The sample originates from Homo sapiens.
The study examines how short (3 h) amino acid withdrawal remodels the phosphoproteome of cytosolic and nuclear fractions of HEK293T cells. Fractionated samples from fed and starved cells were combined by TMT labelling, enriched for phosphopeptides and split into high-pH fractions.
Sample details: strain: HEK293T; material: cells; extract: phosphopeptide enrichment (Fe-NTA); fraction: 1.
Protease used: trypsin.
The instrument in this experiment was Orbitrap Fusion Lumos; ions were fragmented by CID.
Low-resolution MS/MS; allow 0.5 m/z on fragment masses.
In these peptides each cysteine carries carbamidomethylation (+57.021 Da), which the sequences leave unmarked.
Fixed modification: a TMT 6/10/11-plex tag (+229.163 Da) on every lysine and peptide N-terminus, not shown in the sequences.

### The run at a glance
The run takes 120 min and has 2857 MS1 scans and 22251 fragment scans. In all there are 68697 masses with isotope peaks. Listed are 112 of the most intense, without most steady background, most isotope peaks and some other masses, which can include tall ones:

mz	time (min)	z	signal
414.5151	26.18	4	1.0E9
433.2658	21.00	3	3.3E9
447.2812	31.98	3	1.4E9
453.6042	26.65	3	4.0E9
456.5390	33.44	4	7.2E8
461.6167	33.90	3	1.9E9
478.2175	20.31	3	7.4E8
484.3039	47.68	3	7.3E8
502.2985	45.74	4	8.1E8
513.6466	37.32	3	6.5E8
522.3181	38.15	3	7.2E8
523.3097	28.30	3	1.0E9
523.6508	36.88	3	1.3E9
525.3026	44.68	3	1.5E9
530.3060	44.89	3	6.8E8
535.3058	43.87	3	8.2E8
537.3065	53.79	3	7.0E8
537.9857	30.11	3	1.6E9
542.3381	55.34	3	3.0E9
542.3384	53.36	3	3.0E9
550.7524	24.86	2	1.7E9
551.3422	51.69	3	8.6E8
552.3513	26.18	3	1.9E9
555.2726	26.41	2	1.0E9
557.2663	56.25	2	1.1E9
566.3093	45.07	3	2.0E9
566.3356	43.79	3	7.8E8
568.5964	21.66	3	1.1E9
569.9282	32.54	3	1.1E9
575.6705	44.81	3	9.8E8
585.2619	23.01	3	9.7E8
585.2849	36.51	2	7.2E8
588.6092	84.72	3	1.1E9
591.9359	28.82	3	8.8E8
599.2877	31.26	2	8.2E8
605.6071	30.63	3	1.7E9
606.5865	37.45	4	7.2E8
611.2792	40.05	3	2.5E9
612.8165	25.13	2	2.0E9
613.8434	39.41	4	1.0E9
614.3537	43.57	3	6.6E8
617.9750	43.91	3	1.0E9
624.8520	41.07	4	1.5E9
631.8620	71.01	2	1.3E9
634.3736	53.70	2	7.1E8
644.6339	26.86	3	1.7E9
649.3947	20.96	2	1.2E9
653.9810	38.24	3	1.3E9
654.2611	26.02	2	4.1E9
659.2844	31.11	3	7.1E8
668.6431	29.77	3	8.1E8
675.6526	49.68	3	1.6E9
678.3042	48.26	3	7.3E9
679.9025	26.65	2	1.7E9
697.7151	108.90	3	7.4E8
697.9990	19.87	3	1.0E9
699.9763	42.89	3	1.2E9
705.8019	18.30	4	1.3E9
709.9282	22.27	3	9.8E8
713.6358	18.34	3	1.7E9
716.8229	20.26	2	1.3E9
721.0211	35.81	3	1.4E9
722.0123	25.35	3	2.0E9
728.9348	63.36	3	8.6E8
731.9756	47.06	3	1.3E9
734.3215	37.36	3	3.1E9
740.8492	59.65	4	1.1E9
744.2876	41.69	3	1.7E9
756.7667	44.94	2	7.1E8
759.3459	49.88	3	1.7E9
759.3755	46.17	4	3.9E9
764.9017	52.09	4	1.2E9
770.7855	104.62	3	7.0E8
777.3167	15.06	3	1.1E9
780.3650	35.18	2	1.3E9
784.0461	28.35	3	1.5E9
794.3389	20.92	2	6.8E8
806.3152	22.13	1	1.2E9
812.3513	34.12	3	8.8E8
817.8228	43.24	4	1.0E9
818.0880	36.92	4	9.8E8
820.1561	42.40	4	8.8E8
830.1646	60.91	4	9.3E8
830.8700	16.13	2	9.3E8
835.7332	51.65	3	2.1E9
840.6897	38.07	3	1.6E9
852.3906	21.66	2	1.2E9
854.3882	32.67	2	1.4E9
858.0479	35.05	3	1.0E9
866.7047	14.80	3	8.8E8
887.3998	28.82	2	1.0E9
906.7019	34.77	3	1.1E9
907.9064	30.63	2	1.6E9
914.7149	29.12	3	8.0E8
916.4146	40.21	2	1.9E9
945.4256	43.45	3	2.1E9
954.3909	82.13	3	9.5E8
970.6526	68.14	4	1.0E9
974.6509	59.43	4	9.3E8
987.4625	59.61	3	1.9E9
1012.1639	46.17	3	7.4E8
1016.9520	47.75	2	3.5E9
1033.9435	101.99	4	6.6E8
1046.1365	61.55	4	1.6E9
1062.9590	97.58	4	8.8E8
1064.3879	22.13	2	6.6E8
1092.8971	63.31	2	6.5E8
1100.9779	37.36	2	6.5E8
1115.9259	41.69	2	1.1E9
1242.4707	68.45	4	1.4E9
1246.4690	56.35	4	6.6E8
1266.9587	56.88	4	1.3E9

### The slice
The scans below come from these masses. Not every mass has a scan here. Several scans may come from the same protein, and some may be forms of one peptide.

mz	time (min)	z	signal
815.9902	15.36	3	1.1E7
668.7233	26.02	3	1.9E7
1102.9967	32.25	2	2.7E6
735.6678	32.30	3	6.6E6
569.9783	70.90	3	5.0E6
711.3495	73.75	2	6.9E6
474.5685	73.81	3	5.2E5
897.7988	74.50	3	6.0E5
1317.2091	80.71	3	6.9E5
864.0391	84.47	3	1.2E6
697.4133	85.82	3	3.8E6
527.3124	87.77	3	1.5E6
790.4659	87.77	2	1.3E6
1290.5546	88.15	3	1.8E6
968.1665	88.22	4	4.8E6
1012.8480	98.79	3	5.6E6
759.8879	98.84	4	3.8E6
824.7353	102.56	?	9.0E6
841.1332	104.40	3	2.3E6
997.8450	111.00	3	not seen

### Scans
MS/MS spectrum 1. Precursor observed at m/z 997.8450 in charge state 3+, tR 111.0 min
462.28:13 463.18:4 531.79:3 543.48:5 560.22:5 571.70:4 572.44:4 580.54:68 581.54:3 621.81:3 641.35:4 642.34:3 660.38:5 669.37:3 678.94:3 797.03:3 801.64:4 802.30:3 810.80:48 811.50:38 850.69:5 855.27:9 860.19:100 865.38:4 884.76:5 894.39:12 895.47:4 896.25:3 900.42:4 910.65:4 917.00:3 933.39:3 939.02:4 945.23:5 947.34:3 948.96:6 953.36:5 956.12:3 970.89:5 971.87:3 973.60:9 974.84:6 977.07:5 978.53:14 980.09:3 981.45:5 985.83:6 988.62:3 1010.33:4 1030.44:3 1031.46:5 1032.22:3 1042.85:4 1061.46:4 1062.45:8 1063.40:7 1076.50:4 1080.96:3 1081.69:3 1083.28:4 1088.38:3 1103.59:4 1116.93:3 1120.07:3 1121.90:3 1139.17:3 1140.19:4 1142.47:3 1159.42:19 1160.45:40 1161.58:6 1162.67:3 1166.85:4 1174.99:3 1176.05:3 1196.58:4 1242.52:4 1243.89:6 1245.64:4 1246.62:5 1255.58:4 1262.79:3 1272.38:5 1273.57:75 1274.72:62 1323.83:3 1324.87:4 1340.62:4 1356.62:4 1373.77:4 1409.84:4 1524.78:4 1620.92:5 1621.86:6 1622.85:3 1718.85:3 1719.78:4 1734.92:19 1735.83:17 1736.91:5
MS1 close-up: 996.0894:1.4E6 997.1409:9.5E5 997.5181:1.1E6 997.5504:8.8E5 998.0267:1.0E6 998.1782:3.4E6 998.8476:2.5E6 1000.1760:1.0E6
Rank 1: YFEGEFTGLPPALT[+79.9663]PPAPHSLLTAR (prob. 99%)
Source protein: Serine/threonine-protein kinase N3 (PKN3, Q6P5Z2)
Assigned peaks:
580.54	y11++ or b8++
621.81	y12-H3PO4++
660.38	y6
669.37	b3
811.50	y15++
855.27	b5
860.19	y16++
894.39	y8
895.47	y8 M+1
1062.45	y10
1159.42	y11
1160.45	b8
1161.58	b8 M+1
1273.57	b9
1274.72	b9 M+1
1340.62	y12
1524.78	y14
1621.86	y15
1622.85	y15 M+1
1718.85	y16
1719.78	y16 M+1
1734.92	b14-H3PO4
1735.83	b14-H3PO4 M+1

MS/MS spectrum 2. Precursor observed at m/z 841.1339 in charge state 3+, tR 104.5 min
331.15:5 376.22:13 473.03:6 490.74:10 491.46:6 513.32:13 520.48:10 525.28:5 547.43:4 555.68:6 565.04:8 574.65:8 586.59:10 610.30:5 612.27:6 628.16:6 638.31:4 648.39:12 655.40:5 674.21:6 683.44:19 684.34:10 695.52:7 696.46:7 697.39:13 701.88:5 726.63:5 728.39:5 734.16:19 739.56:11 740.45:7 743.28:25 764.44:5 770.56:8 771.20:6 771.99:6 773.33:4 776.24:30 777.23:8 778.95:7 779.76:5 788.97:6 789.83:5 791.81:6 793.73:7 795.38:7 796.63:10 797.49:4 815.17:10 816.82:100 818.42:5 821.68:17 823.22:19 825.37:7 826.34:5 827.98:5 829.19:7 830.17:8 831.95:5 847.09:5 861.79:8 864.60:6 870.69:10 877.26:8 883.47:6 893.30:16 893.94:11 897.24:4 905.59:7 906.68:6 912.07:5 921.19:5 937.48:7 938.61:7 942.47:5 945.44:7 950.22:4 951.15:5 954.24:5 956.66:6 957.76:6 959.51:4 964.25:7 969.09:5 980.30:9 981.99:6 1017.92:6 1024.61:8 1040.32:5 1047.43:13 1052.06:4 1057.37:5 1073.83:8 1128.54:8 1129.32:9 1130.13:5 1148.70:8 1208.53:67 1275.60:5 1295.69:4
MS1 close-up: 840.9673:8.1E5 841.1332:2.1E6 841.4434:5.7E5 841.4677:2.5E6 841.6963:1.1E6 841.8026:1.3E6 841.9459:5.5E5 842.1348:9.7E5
Rank 1: TPLSTGGTLAFVS[+79.9663]PSLAVHK (prob. 98%)
Source protein: Transcriptional repressor p66-alpha (GATAD2A, Q86YP4)
Assigned peaks:
331.15	b1
376.22	y1
490.74	y7++
513.32	y2
525.28	y8-H3PO4++
648.39	y10-H3PO4++
683.44	y4
684.34	y4 M+1
697.39	y10++
796.63	y5
797.49	y5 M+1
883.47	y6
1024.61	b19-H3PO4++
1047.43	y18++ or y19-H3PO4++
1073.83	b19++
1128.54	b10
1148.70	y9-H3PO4

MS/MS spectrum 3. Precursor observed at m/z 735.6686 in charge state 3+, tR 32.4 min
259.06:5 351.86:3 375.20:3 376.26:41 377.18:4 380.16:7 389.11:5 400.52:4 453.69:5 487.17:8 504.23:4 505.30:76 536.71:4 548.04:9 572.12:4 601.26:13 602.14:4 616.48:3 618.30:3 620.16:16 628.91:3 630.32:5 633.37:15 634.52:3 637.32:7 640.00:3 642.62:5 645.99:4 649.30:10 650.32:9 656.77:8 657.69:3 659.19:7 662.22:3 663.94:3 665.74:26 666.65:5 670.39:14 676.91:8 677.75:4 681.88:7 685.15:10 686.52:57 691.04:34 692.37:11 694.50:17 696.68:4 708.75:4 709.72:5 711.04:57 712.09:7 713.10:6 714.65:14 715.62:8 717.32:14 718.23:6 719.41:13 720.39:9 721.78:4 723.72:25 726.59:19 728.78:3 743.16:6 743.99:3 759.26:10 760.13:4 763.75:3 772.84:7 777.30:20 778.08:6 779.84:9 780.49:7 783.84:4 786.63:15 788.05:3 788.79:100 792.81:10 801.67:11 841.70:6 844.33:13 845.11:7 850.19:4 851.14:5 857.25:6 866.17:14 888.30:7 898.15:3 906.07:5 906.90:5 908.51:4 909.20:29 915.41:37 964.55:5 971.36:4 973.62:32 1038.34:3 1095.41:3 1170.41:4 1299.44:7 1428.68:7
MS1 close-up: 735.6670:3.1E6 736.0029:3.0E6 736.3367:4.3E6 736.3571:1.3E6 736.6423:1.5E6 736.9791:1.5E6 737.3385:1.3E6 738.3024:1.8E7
Rank 1: AVTEEES[+79.9663]DEEGSQEK (prob. 99%)
Source protein: Pre-mRNA-splicing factor ISY1 homolog (ISY1, Q9ULR0)
Assigned peaks:
376.26	y1
377.18	y1 M+1
487.17	y2-H2O
505.30	y2
536.71	b8-H3PO4++
601.26	b9-H3PO4++
630.32	b4
633.37	y3
634.52	y3 M+1
665.74	b10-H3PO4++
694.50	b11-H3PO4++
714.65	b10++ or y10-H2O++
723.72	y10++
759.26	b5
760.13	b5 M+1
777.30	y5
786.63	b12++
788.79	y11++
801.67	b13-H3PO4++
866.17	b14-H3PO4++
915.41	b14++
1170.41	b8

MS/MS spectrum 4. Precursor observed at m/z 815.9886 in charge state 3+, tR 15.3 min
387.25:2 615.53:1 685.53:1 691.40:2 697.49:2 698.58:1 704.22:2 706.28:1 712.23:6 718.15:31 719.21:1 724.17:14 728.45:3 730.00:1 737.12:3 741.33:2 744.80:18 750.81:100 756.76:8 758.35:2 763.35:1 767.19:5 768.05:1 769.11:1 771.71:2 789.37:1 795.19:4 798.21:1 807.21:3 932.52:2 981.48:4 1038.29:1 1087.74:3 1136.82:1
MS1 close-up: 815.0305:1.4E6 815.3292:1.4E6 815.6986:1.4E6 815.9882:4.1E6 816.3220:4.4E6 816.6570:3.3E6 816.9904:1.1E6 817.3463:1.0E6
Rank 1: AS[+79.9663]VRGSS[+79.9663]EEDEDART[+79.9663]PDR (prob. 30%); else ASVRGS[+79.9663]S[+79.9663]EEDEDART[+79.9663]PDR (prob. 30%); else AS[+79.9663]VRGS[+79.9663]SEEDEDART[+79.9663]PDR (prob. 10%)
Source protein: LEM domain-containing protein 2 (LEMD2, Q8NC56), if the peptide is right
Assigned peaks (first sequence):
724.17	y5
795.19	y6
981.48	b15-H3PO4++
1087.74	b17-H3PO4++

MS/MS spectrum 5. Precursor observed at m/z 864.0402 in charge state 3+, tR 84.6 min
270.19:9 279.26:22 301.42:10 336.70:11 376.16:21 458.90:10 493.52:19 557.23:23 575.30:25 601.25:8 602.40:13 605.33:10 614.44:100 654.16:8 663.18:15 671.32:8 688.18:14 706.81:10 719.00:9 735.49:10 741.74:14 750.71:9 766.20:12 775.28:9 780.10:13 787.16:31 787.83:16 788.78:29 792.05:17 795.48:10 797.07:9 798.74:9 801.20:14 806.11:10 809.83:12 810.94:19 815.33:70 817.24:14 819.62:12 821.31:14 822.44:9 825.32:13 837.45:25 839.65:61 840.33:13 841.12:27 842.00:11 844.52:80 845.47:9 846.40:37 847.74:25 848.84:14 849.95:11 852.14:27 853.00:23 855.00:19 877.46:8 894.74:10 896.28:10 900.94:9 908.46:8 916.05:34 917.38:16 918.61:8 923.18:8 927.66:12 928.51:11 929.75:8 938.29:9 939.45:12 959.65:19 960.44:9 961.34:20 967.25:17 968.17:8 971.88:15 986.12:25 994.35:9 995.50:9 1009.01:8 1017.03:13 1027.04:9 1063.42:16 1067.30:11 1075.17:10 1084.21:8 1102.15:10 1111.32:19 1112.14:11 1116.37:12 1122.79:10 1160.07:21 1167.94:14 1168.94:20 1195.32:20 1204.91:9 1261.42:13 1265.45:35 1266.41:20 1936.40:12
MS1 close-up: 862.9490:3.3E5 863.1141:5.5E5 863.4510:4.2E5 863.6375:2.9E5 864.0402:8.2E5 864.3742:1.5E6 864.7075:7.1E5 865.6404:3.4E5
Rank 1: DDDLVEFSDLES[+79.9663]EDDERPR (prob. 98%)
Source protein: Chromodomain-helicase-DNA-binding protein 8 (CHD8, Q9HCK8)
Assigned peaks:
336.70	y5++
557.23	y4
614.44	y10-H3PO4++
663.18	y10++
688.18	b4
787.16	y6 or b5
788.78	b12-H3PO4++ or y13-H3PO4++
916.05	y7
959.65	b14++ or y16-H3PO4++
1017.03	y17-H3PO4++ or b15++
1063.42	b7
1160.07	b17++
1265.45	b9
1266.41	b9 M+1

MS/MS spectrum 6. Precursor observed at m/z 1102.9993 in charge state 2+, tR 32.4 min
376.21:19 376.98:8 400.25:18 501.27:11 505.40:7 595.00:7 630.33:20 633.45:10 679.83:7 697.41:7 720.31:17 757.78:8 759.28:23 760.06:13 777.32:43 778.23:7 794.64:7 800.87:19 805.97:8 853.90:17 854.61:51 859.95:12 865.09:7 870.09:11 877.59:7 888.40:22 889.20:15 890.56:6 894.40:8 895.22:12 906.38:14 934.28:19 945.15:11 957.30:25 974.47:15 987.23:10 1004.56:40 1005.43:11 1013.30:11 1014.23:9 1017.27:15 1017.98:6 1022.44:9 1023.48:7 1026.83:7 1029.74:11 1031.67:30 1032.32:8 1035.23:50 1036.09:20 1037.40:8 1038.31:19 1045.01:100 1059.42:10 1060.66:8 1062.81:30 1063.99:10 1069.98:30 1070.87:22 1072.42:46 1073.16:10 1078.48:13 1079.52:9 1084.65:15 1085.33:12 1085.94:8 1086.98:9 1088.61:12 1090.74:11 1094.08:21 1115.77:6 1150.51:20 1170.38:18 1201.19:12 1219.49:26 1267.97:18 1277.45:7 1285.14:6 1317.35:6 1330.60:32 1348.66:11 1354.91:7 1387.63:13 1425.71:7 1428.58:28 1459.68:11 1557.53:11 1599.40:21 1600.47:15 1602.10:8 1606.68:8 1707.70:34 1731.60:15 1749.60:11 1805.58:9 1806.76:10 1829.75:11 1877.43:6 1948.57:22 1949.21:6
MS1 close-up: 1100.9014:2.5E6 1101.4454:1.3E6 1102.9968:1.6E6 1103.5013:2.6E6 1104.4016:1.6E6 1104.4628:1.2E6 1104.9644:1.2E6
Same neutral mass as scan 3, in a different charge state and at about the same time. The peaks in common include that scan's b4, b5, b8, y1, y2, y3 and y5.
Rank 1: AVTEEES[+79.9663]DEEGSQEK (prob. 99%)
Source protein: Pre-mRNA-splicing factor ISY1 homolog (ISY1, Q9ULR0)
Assigned peaks:
376.21	y1
400.25	b2
501.27	b3
505.40	y2
630.33	b4
633.45	y3
720.31	y4
759.28	b5
777.32	y5
778.23	y5 M+1
854.61	y13-H3PO4++
888.40	b6
889.20	b6 M+1
894.40	y13-H2O++
906.38	y6
957.30	b7-H3PO4
1035.23	y7
1036.09	y7 M+1
1037.40	b7-H2O
1072.42	b8-H3PO4
1094.08	parent-H2O++
1150.51	y8
1170.38	b8
1219.49	y9-H3PO4
1317.35	y9
1330.60	b10-H3PO4
1348.66	y10-H3PO4
1387.63	b11-H3PO4
1428.58	b10
1557.53	y11-H2O
1606.68	y12-H3PO4
1707.70	y13-H3PO4
1731.60	b14-H3PO4
1805.58	y13
1829.75	b14

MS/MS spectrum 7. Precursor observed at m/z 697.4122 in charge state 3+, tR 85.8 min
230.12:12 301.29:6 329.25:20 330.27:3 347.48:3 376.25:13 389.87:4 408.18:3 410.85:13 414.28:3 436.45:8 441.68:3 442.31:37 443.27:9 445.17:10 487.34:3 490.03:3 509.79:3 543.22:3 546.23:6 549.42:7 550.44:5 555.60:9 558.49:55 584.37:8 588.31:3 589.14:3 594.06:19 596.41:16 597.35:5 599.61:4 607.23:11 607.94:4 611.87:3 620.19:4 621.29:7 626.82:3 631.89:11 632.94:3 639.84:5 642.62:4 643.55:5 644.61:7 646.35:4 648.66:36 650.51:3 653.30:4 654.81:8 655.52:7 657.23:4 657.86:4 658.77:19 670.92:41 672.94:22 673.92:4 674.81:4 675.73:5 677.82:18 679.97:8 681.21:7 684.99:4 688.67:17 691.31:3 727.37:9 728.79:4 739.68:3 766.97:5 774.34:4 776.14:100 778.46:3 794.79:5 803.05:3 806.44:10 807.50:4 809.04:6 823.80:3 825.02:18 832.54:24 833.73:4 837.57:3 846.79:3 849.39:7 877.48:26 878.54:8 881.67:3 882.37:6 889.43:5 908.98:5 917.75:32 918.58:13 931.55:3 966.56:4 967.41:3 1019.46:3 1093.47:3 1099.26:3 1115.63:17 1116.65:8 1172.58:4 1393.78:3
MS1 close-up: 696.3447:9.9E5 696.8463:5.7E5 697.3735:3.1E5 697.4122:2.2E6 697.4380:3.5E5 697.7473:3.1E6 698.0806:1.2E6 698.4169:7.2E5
Rank 1: VLPGPIAPES[+79.9663]SKK (prob. 80%); else VLPGPIAPESS[+79.9663]KK (prob. 15%)
Source protein: Chromodomain-helicase-DNA-binding protein 8 (CHD8, Q9HCK8)
Assigned peaks (first sequence):
301.29	a1
329.25	b1
376.25	y1
410.85	y3++
414.28	a2
442.31	b2
443.27	b2 M+1
509.79	y5-H3PO4++
558.49	y6-H3PO4++
594.06	y7-H3PO4++
596.41	b4
597.35	b4 M+1
607.23	y6++
650.51	y8-H3PO4++
727.37	y10-H3PO4++
776.14	y11-H3PO4++ or y10++
806.44	b6
807.50	b6 M+1
809.04	b12-H3PO4++
825.02	y11++
832.54	y12-H3PO4++
877.48	b7
878.54	b7 M+1
881.67	y12++
1115.63	y6-H3PO4
1172.58	b10-H3PO4

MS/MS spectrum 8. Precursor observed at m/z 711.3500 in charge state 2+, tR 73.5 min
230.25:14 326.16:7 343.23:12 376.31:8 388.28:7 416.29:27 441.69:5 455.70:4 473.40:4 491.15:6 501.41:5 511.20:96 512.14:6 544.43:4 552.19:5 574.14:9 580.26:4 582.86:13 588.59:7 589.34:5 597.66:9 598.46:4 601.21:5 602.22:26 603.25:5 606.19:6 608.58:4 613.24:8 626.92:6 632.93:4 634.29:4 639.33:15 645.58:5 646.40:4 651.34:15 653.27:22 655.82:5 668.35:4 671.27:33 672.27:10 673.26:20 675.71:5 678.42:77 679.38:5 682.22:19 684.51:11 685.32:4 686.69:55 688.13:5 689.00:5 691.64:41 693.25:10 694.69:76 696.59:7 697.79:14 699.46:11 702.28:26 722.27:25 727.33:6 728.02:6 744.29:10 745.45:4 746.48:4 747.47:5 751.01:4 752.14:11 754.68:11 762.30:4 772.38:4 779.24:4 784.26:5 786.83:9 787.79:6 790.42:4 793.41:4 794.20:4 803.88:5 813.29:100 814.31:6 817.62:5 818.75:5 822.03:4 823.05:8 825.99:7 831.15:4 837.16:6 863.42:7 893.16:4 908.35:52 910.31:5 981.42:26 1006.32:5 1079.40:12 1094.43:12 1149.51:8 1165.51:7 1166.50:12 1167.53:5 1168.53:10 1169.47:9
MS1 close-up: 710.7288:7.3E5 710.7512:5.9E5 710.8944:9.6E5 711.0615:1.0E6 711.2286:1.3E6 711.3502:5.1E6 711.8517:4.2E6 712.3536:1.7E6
Rank 1: WWAAS[+79.9663]PAPAR (prob. 95%)
Source protein: LEM domain-containing protein 2 (LEMD2, Q8NC56)
Assigned peaks:
343.23	y3
416.29	b1
511.20	y5
512.14	y5 M+1
574.14	a2
580.26	y6-H3PO4
602.22	b2
603.25	b2 M+1
651.34	y7-H3PO4
673.26	b3
678.42	y6
679.38	y6 M+1
702.28	parent-H2O++
722.27	y8-H3PO4
744.29	b4
745.45	b4 M+1
813.29	b5-H3PO4
814.31	b5-H3PO4 M+1
908.35	y9-H3PO4
910.31	b6-H3PO4
981.42	b7-H3PO4
1006.32	y9
1079.40	b7
1149.51	b9-H3PO4

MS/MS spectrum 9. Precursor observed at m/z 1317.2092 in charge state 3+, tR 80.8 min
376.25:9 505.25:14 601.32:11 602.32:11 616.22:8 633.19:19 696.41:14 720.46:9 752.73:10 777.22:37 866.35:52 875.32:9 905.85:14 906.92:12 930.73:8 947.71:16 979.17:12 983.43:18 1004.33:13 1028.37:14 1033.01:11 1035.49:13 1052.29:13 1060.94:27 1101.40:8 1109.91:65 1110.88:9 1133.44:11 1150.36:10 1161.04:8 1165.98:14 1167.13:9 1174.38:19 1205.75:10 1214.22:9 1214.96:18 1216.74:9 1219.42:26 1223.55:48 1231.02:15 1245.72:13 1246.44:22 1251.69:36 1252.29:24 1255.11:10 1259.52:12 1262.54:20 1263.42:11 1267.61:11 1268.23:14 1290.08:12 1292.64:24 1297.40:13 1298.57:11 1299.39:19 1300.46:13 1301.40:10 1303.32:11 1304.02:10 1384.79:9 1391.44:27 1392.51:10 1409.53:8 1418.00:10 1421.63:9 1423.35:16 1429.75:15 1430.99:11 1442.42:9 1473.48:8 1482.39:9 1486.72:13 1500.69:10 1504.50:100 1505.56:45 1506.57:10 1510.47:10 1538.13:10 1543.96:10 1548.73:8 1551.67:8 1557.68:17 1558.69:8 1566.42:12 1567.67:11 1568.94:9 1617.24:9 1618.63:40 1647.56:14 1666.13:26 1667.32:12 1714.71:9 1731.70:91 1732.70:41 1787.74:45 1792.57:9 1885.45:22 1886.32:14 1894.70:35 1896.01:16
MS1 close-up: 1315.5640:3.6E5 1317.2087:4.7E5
Against scan 6, this peptide measures about 1744.62 Da heavier. Shared peaks include scan 6's y1, y2, y3, y4, y5, y7 and y8.
Rank 1: EEEEEEEEEINIYAVT[+79.9663]EEES[+79.9663]DEEGSQEK (prob. 99%)
Source protein: Pre-mRNA-splicing factor ISY1 homolog (ISY1, Q9ULR0)
Assigned peaks:
376.25	y1
505.25	y2
616.22	y3-NH3
633.19	y3
720.46	y4
777.22	y5
866.35	b12++
875.32	b5
983.43	b14++
1004.33	b6
1028.37	y15++
1033.01	b15++
1035.49	y7
1060.94	y16-H3PO4++
1109.91	y16++
1133.44	b7 or y8-NH3
1150.36	y8
1219.42	y9-H3PO4
1223.55	y18++
1231.02	y19-H3PO4++
1262.54	b8
1263.42	b8 M+1
1268.23	b19-H3PO4++
1299.39	y9-H2O
1300.46	y9-H2O M+1
1391.44	b9
1392.51	b9 M+1
1473.48	y22++ or b22-H3PO4++
1504.50	b10
1505.56	b10 M+1
1538.13	y23++ or b23-H3PO4++
1566.42	b24-H3PO4++
1618.63	b11
1731.70	b12 or y26++
1787.74	b27++
1885.45	y13
1886.32	y13 M+1
1894.70	b13

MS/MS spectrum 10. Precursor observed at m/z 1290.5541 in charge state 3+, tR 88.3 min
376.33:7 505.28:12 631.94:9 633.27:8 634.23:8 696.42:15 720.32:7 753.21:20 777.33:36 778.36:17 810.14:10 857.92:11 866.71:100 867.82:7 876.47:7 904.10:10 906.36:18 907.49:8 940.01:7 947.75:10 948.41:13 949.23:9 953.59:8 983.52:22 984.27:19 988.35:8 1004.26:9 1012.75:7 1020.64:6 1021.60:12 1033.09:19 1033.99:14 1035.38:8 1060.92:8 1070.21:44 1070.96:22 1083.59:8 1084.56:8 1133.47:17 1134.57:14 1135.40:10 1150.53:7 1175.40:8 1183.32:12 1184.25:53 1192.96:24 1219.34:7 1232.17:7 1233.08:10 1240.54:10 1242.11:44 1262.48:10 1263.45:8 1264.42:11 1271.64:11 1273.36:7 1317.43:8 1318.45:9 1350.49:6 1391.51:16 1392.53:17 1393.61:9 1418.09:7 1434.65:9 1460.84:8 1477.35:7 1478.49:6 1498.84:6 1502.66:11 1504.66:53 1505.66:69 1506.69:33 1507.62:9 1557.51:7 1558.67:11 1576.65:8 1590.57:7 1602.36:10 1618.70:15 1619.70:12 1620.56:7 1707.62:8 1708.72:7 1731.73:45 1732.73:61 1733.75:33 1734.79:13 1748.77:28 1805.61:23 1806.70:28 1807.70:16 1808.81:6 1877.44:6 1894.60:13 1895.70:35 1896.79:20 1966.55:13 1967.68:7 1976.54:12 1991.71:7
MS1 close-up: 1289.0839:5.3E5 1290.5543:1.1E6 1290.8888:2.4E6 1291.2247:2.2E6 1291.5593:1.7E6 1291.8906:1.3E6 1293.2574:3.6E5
Against scan 9, the neutral mass is about 79.97 Da lighter. The peaks in common include scan 9's b15++, y1, y2, y3, y4, y5, y7 and y8. Shifted by that mass, divided by the ion's charge: scan 9's y13 to 1805.61, y15++ to 988.35, y16++ to 1070.21, y18++ to 1183.32.
Rank 1: EEEEEEEEEINIYAVTEEES[+79.9663]DEEGSQEK (prob. 95%)
Source protein: Pre-mRNA-splicing factor ISY1 homolog (ISY1, Q9ULR0)
Assigned peaks:
376.33	y1
505.28	y2
633.27	y3
720.32	y4
777.33	y5
778.36	y5 M+1
904.10	y14-H3PO4++
906.36	y6
907.49	y6 M+1
983.52	b14++
988.35	y15++
1004.26	b6
1033.09	b15++
1035.38	y7
1060.92	y16-H2O++
1070.21	y16++
1083.59	b16++
1133.47	b7 or y8-NH3
1150.53	y8
1183.32	y18++
1219.34	y9-H3PO4
1240.54	y19++
1262.48	b8
1263.45	b8 M+1
1317.43	y9
1391.51	b9
1392.53	b9 M+1
1418.09	b21++
1504.66	b10
1557.51	y11-H2O
1590.57	a11
1707.62	y13-H3PO4
1708.72	y13-H3PO4 M+1
1731.73	b12
1805.61	y13
1806.70	y14-H3PO4
1807.70	y14-H3PO4 M+1
1894.60	b13

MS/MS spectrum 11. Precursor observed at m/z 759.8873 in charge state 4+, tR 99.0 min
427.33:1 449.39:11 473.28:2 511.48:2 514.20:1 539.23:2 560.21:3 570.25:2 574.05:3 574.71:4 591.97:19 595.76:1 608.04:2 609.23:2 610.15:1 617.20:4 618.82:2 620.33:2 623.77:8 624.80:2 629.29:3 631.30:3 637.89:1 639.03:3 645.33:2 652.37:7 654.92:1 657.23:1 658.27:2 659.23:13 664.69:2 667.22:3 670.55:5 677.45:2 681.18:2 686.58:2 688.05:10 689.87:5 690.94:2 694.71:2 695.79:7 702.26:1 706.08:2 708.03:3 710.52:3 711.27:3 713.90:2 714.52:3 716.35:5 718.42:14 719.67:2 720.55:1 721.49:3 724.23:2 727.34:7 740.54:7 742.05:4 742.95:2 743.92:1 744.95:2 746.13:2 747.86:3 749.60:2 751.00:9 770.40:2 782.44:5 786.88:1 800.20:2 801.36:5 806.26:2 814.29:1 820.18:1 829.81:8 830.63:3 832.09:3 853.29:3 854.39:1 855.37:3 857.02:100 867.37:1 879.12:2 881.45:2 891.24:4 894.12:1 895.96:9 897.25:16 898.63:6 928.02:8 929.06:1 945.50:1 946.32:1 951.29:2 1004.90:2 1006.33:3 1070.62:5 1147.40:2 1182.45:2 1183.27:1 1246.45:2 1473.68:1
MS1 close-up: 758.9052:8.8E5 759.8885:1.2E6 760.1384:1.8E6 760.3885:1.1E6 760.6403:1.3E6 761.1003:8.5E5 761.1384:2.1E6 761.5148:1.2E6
Rank 1: AVQGGGAT[+79.9663]PVVGAVQGPVPGMPPMTQAPR (prob. 90%)
Source protein: U1 small nuclear ribonucleoprotein A (SNRPA, P09012)
Assigned peaks:
449.39	y8++
591.97	y11++
623.77	b11++
688.05	b13++
718.42	y14++
829.81	b17-H3PO4++ or b16++
832.09	y16++
895.96	y18++
897.25	y8
928.02	b18++ or b19-H3PO4++
1182.45	y11
1183.27	y11 M+1

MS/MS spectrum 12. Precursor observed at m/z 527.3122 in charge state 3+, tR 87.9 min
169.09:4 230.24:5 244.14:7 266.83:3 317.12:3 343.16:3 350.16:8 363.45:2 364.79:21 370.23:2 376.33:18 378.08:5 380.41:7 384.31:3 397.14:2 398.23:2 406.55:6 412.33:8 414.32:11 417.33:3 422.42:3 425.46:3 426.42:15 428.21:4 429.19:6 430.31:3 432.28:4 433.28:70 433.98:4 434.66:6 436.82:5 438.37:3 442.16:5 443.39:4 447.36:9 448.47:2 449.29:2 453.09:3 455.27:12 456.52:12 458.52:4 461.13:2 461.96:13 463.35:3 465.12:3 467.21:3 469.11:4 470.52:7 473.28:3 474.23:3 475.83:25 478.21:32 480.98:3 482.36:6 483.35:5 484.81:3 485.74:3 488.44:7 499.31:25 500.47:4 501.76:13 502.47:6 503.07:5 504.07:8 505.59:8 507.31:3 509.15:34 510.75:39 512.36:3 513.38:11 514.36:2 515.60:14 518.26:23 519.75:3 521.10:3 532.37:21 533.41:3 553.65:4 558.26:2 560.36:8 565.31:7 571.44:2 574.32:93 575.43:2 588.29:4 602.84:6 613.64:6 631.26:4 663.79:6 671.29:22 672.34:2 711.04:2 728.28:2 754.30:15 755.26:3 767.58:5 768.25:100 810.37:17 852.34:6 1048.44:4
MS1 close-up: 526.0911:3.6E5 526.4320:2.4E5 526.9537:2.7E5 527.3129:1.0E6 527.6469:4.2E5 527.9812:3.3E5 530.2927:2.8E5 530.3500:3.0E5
Rank 1: LNTIT[+79.9663]PVVGK (prob. 99%)
Source protein: Chromodomain-helicase-DNA-binding protein 8 (CHD8, Q9HCK8)
Assigned peaks:
343.16	b1
364.79	y5++
376.33	y1
426.42	b6-H3PO4++
433.28	y2
455.27	y6++
513.38	y8-H3PO4++
532.37	y3
533.41	y3 M+1
558.26	b3
574.32	b8++
671.29	b4
672.34	b4 M+1
852.34	b5

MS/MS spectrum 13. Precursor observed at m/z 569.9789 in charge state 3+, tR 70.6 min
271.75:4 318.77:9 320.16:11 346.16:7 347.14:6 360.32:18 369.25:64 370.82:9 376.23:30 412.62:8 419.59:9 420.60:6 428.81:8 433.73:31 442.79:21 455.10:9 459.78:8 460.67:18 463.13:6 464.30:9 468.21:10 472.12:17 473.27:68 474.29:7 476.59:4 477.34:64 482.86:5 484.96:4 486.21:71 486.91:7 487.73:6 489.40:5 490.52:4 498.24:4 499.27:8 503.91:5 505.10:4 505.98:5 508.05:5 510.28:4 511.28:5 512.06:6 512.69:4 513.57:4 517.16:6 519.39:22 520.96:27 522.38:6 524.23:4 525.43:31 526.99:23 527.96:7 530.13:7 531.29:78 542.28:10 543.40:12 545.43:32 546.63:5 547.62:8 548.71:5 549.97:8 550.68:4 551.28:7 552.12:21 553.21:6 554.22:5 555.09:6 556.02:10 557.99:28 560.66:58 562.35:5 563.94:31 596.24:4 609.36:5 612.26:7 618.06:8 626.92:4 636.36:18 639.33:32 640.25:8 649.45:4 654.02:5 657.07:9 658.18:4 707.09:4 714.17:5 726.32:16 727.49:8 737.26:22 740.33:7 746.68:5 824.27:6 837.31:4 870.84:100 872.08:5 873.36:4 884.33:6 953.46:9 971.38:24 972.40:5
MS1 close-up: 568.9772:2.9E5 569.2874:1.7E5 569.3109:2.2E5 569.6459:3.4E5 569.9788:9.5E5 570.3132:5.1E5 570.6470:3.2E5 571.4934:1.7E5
Rank 1: GVLHTFS[+79.9663]PSPK (prob. 90%); else GVLHTFSPS[+79.9663]PK (prob. 10%)
Source protein: Transcriptional repressor p66-alpha (GATAD2A, Q86YP4)
Assigned peaks (first sequence):
318.77	b4++
360.32	b5-H2O++
369.25	b5++
376.23	y1
412.62	y5++
433.73	b6-H2O++
442.79	b6++
473.27	y2
474.29	y2 M+1
477.34	b7-H3PO4++
486.21	y6++
499.27	b3
542.28	y3-H2O
563.94	parent-H2O+++
618.06	b10-H3PO4++ or b9++
636.36	b4
639.33	y4-H2O
640.25	y4-H2O M+1
953.46	b7-H3PO4 or y6-H2O
971.38	y6
972.40	y6 M+1

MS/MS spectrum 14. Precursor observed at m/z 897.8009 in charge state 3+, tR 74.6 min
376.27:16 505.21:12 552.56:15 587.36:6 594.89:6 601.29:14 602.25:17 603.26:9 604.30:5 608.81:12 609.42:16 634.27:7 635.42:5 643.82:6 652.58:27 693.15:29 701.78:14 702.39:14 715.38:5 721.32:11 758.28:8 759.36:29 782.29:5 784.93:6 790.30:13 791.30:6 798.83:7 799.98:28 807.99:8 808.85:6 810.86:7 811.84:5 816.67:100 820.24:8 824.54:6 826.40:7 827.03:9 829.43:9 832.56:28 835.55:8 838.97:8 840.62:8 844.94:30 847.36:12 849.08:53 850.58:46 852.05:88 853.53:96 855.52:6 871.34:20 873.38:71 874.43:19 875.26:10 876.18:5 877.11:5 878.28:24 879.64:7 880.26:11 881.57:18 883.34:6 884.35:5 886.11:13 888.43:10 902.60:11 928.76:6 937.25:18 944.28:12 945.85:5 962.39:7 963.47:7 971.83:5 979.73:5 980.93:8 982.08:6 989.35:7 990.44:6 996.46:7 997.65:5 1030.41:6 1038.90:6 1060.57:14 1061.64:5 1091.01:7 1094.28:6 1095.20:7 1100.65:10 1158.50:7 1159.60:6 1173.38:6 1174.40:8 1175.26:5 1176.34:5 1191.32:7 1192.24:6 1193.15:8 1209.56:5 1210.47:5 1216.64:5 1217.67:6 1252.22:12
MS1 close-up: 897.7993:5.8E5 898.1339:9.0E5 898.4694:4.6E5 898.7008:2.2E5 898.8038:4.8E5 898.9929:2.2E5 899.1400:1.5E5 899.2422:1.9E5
Rank 1: KFPASNISVNDATS[+79.9663]SEEK (prob. 75%); else KFPASNISVNDATSS[+79.9663]EEK (prob. 15%)
Source protein: DNA excision repair protein ERCC-6 (ERCC6, Q03468)
Assigned peaks (first sequence):
376.27	y1
505.21	y2
552.56	b6++
587.36	b1
608.81	b7++
634.27	y3
652.58	b8++
693.15	b9-H2O++
701.78	b9++
721.32	y4
759.36	b10++
790.30	y5-H3PO4
791.30	y5-H3PO4 M+1
816.67	b11++
852.05	y13++ or b12++
871.34	y5-NH3
888.43	y5
902.60	b4 or b13++
937.25	b14-H3PO4++
989.35	y6
1060.57	y7
1061.64	y7 M+1
1216.64	b7

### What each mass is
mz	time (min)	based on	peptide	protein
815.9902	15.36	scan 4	AS[+79.9663]VRGSS[+79.9663]EEDEDART[+79.9663]PDR (only a guess)	LEMD2, if the peptide is right
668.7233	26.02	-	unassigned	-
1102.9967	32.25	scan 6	AVTEEES[+79.9663]DEEGSQEK	ISY1
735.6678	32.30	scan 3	AVTEEES[+79.9663]DEEGSQEK	ISY1
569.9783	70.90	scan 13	GVLHTFS[+79.9663]PSPK (site uncertain)	GATAD2A
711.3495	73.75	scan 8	WWAAS[+79.9663]PAPAR	LEMD2
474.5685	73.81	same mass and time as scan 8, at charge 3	WWAAS[+79.9663]PAPAR	LEMD2
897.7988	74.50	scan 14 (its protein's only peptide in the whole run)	KFPASNISVNDATS[+79.9663]SEEK (site uncertain)	ERCC6 (rests on one peptide)
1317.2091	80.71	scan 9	EEEEEEEEEINIYAVT[+79.9663]EEES[+79.9663]DEEGSQEK	ISY1
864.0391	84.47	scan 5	DDDLVEFSDLES[+79.9663]EDDERPR	CHD8
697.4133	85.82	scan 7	VLPGPIAPES[+79.9663]SKK (site uncertain)	CHD8
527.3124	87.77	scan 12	LNTIT[+79.9663]PVVGK	CHD8
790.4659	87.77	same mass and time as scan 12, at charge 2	LNTIT[+79.9663]PVVGK	CHD8
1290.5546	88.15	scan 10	EEEEEEEEEINIYAVTEEES[+79.9663]DEEGSQEK	ISY1
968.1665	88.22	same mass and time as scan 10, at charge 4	EEEEEEEEEINIYAVTEEES[+79.9663]DEEGSQEK	ISY1
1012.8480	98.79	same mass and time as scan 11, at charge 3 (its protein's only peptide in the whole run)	AVQGGGAT[+79.9663]PVVGAVQGPVPGMPPMTQAPR	SNRPA (rests on one peptide)
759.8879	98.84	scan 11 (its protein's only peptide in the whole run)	AVQGGGAT[+79.9663]PVVGAVQGPVPGMPPMTQAPR	SNRPA (rests on one peptide)
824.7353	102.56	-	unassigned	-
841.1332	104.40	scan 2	TPLSTGGTLAFVS[+79.9663]PSLAVHK	GATAD2A
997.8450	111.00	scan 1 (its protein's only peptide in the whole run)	YFEGEFTGLPPALT[+79.9663]PPAPHSLLTAR	PKN3 (rests on one peptide)

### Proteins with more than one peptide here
- Scans 2 and 13: 2 peptides of Transcriptional repressor p66-alpha (GATAD2A, Q86YP4). These scans cover residues 540-550 and 586-605 of its 633 residues.
- Scans 3, 6, 9 and 10: 2 peptides of Pre-mRNA-splicing factor ISY1 homolog (ISY1, Q9ULR0). These scans cover residues 203-230 of its 285 residues.
- Scans 5, 7 and 12: 3 peptides of Chromodomain-helicase-DNA-binding protein 8 (CHD8, Q9HCK8). These scans cover residues 533-542, 1413-1431 and 2405-2417 of its 2581 residues.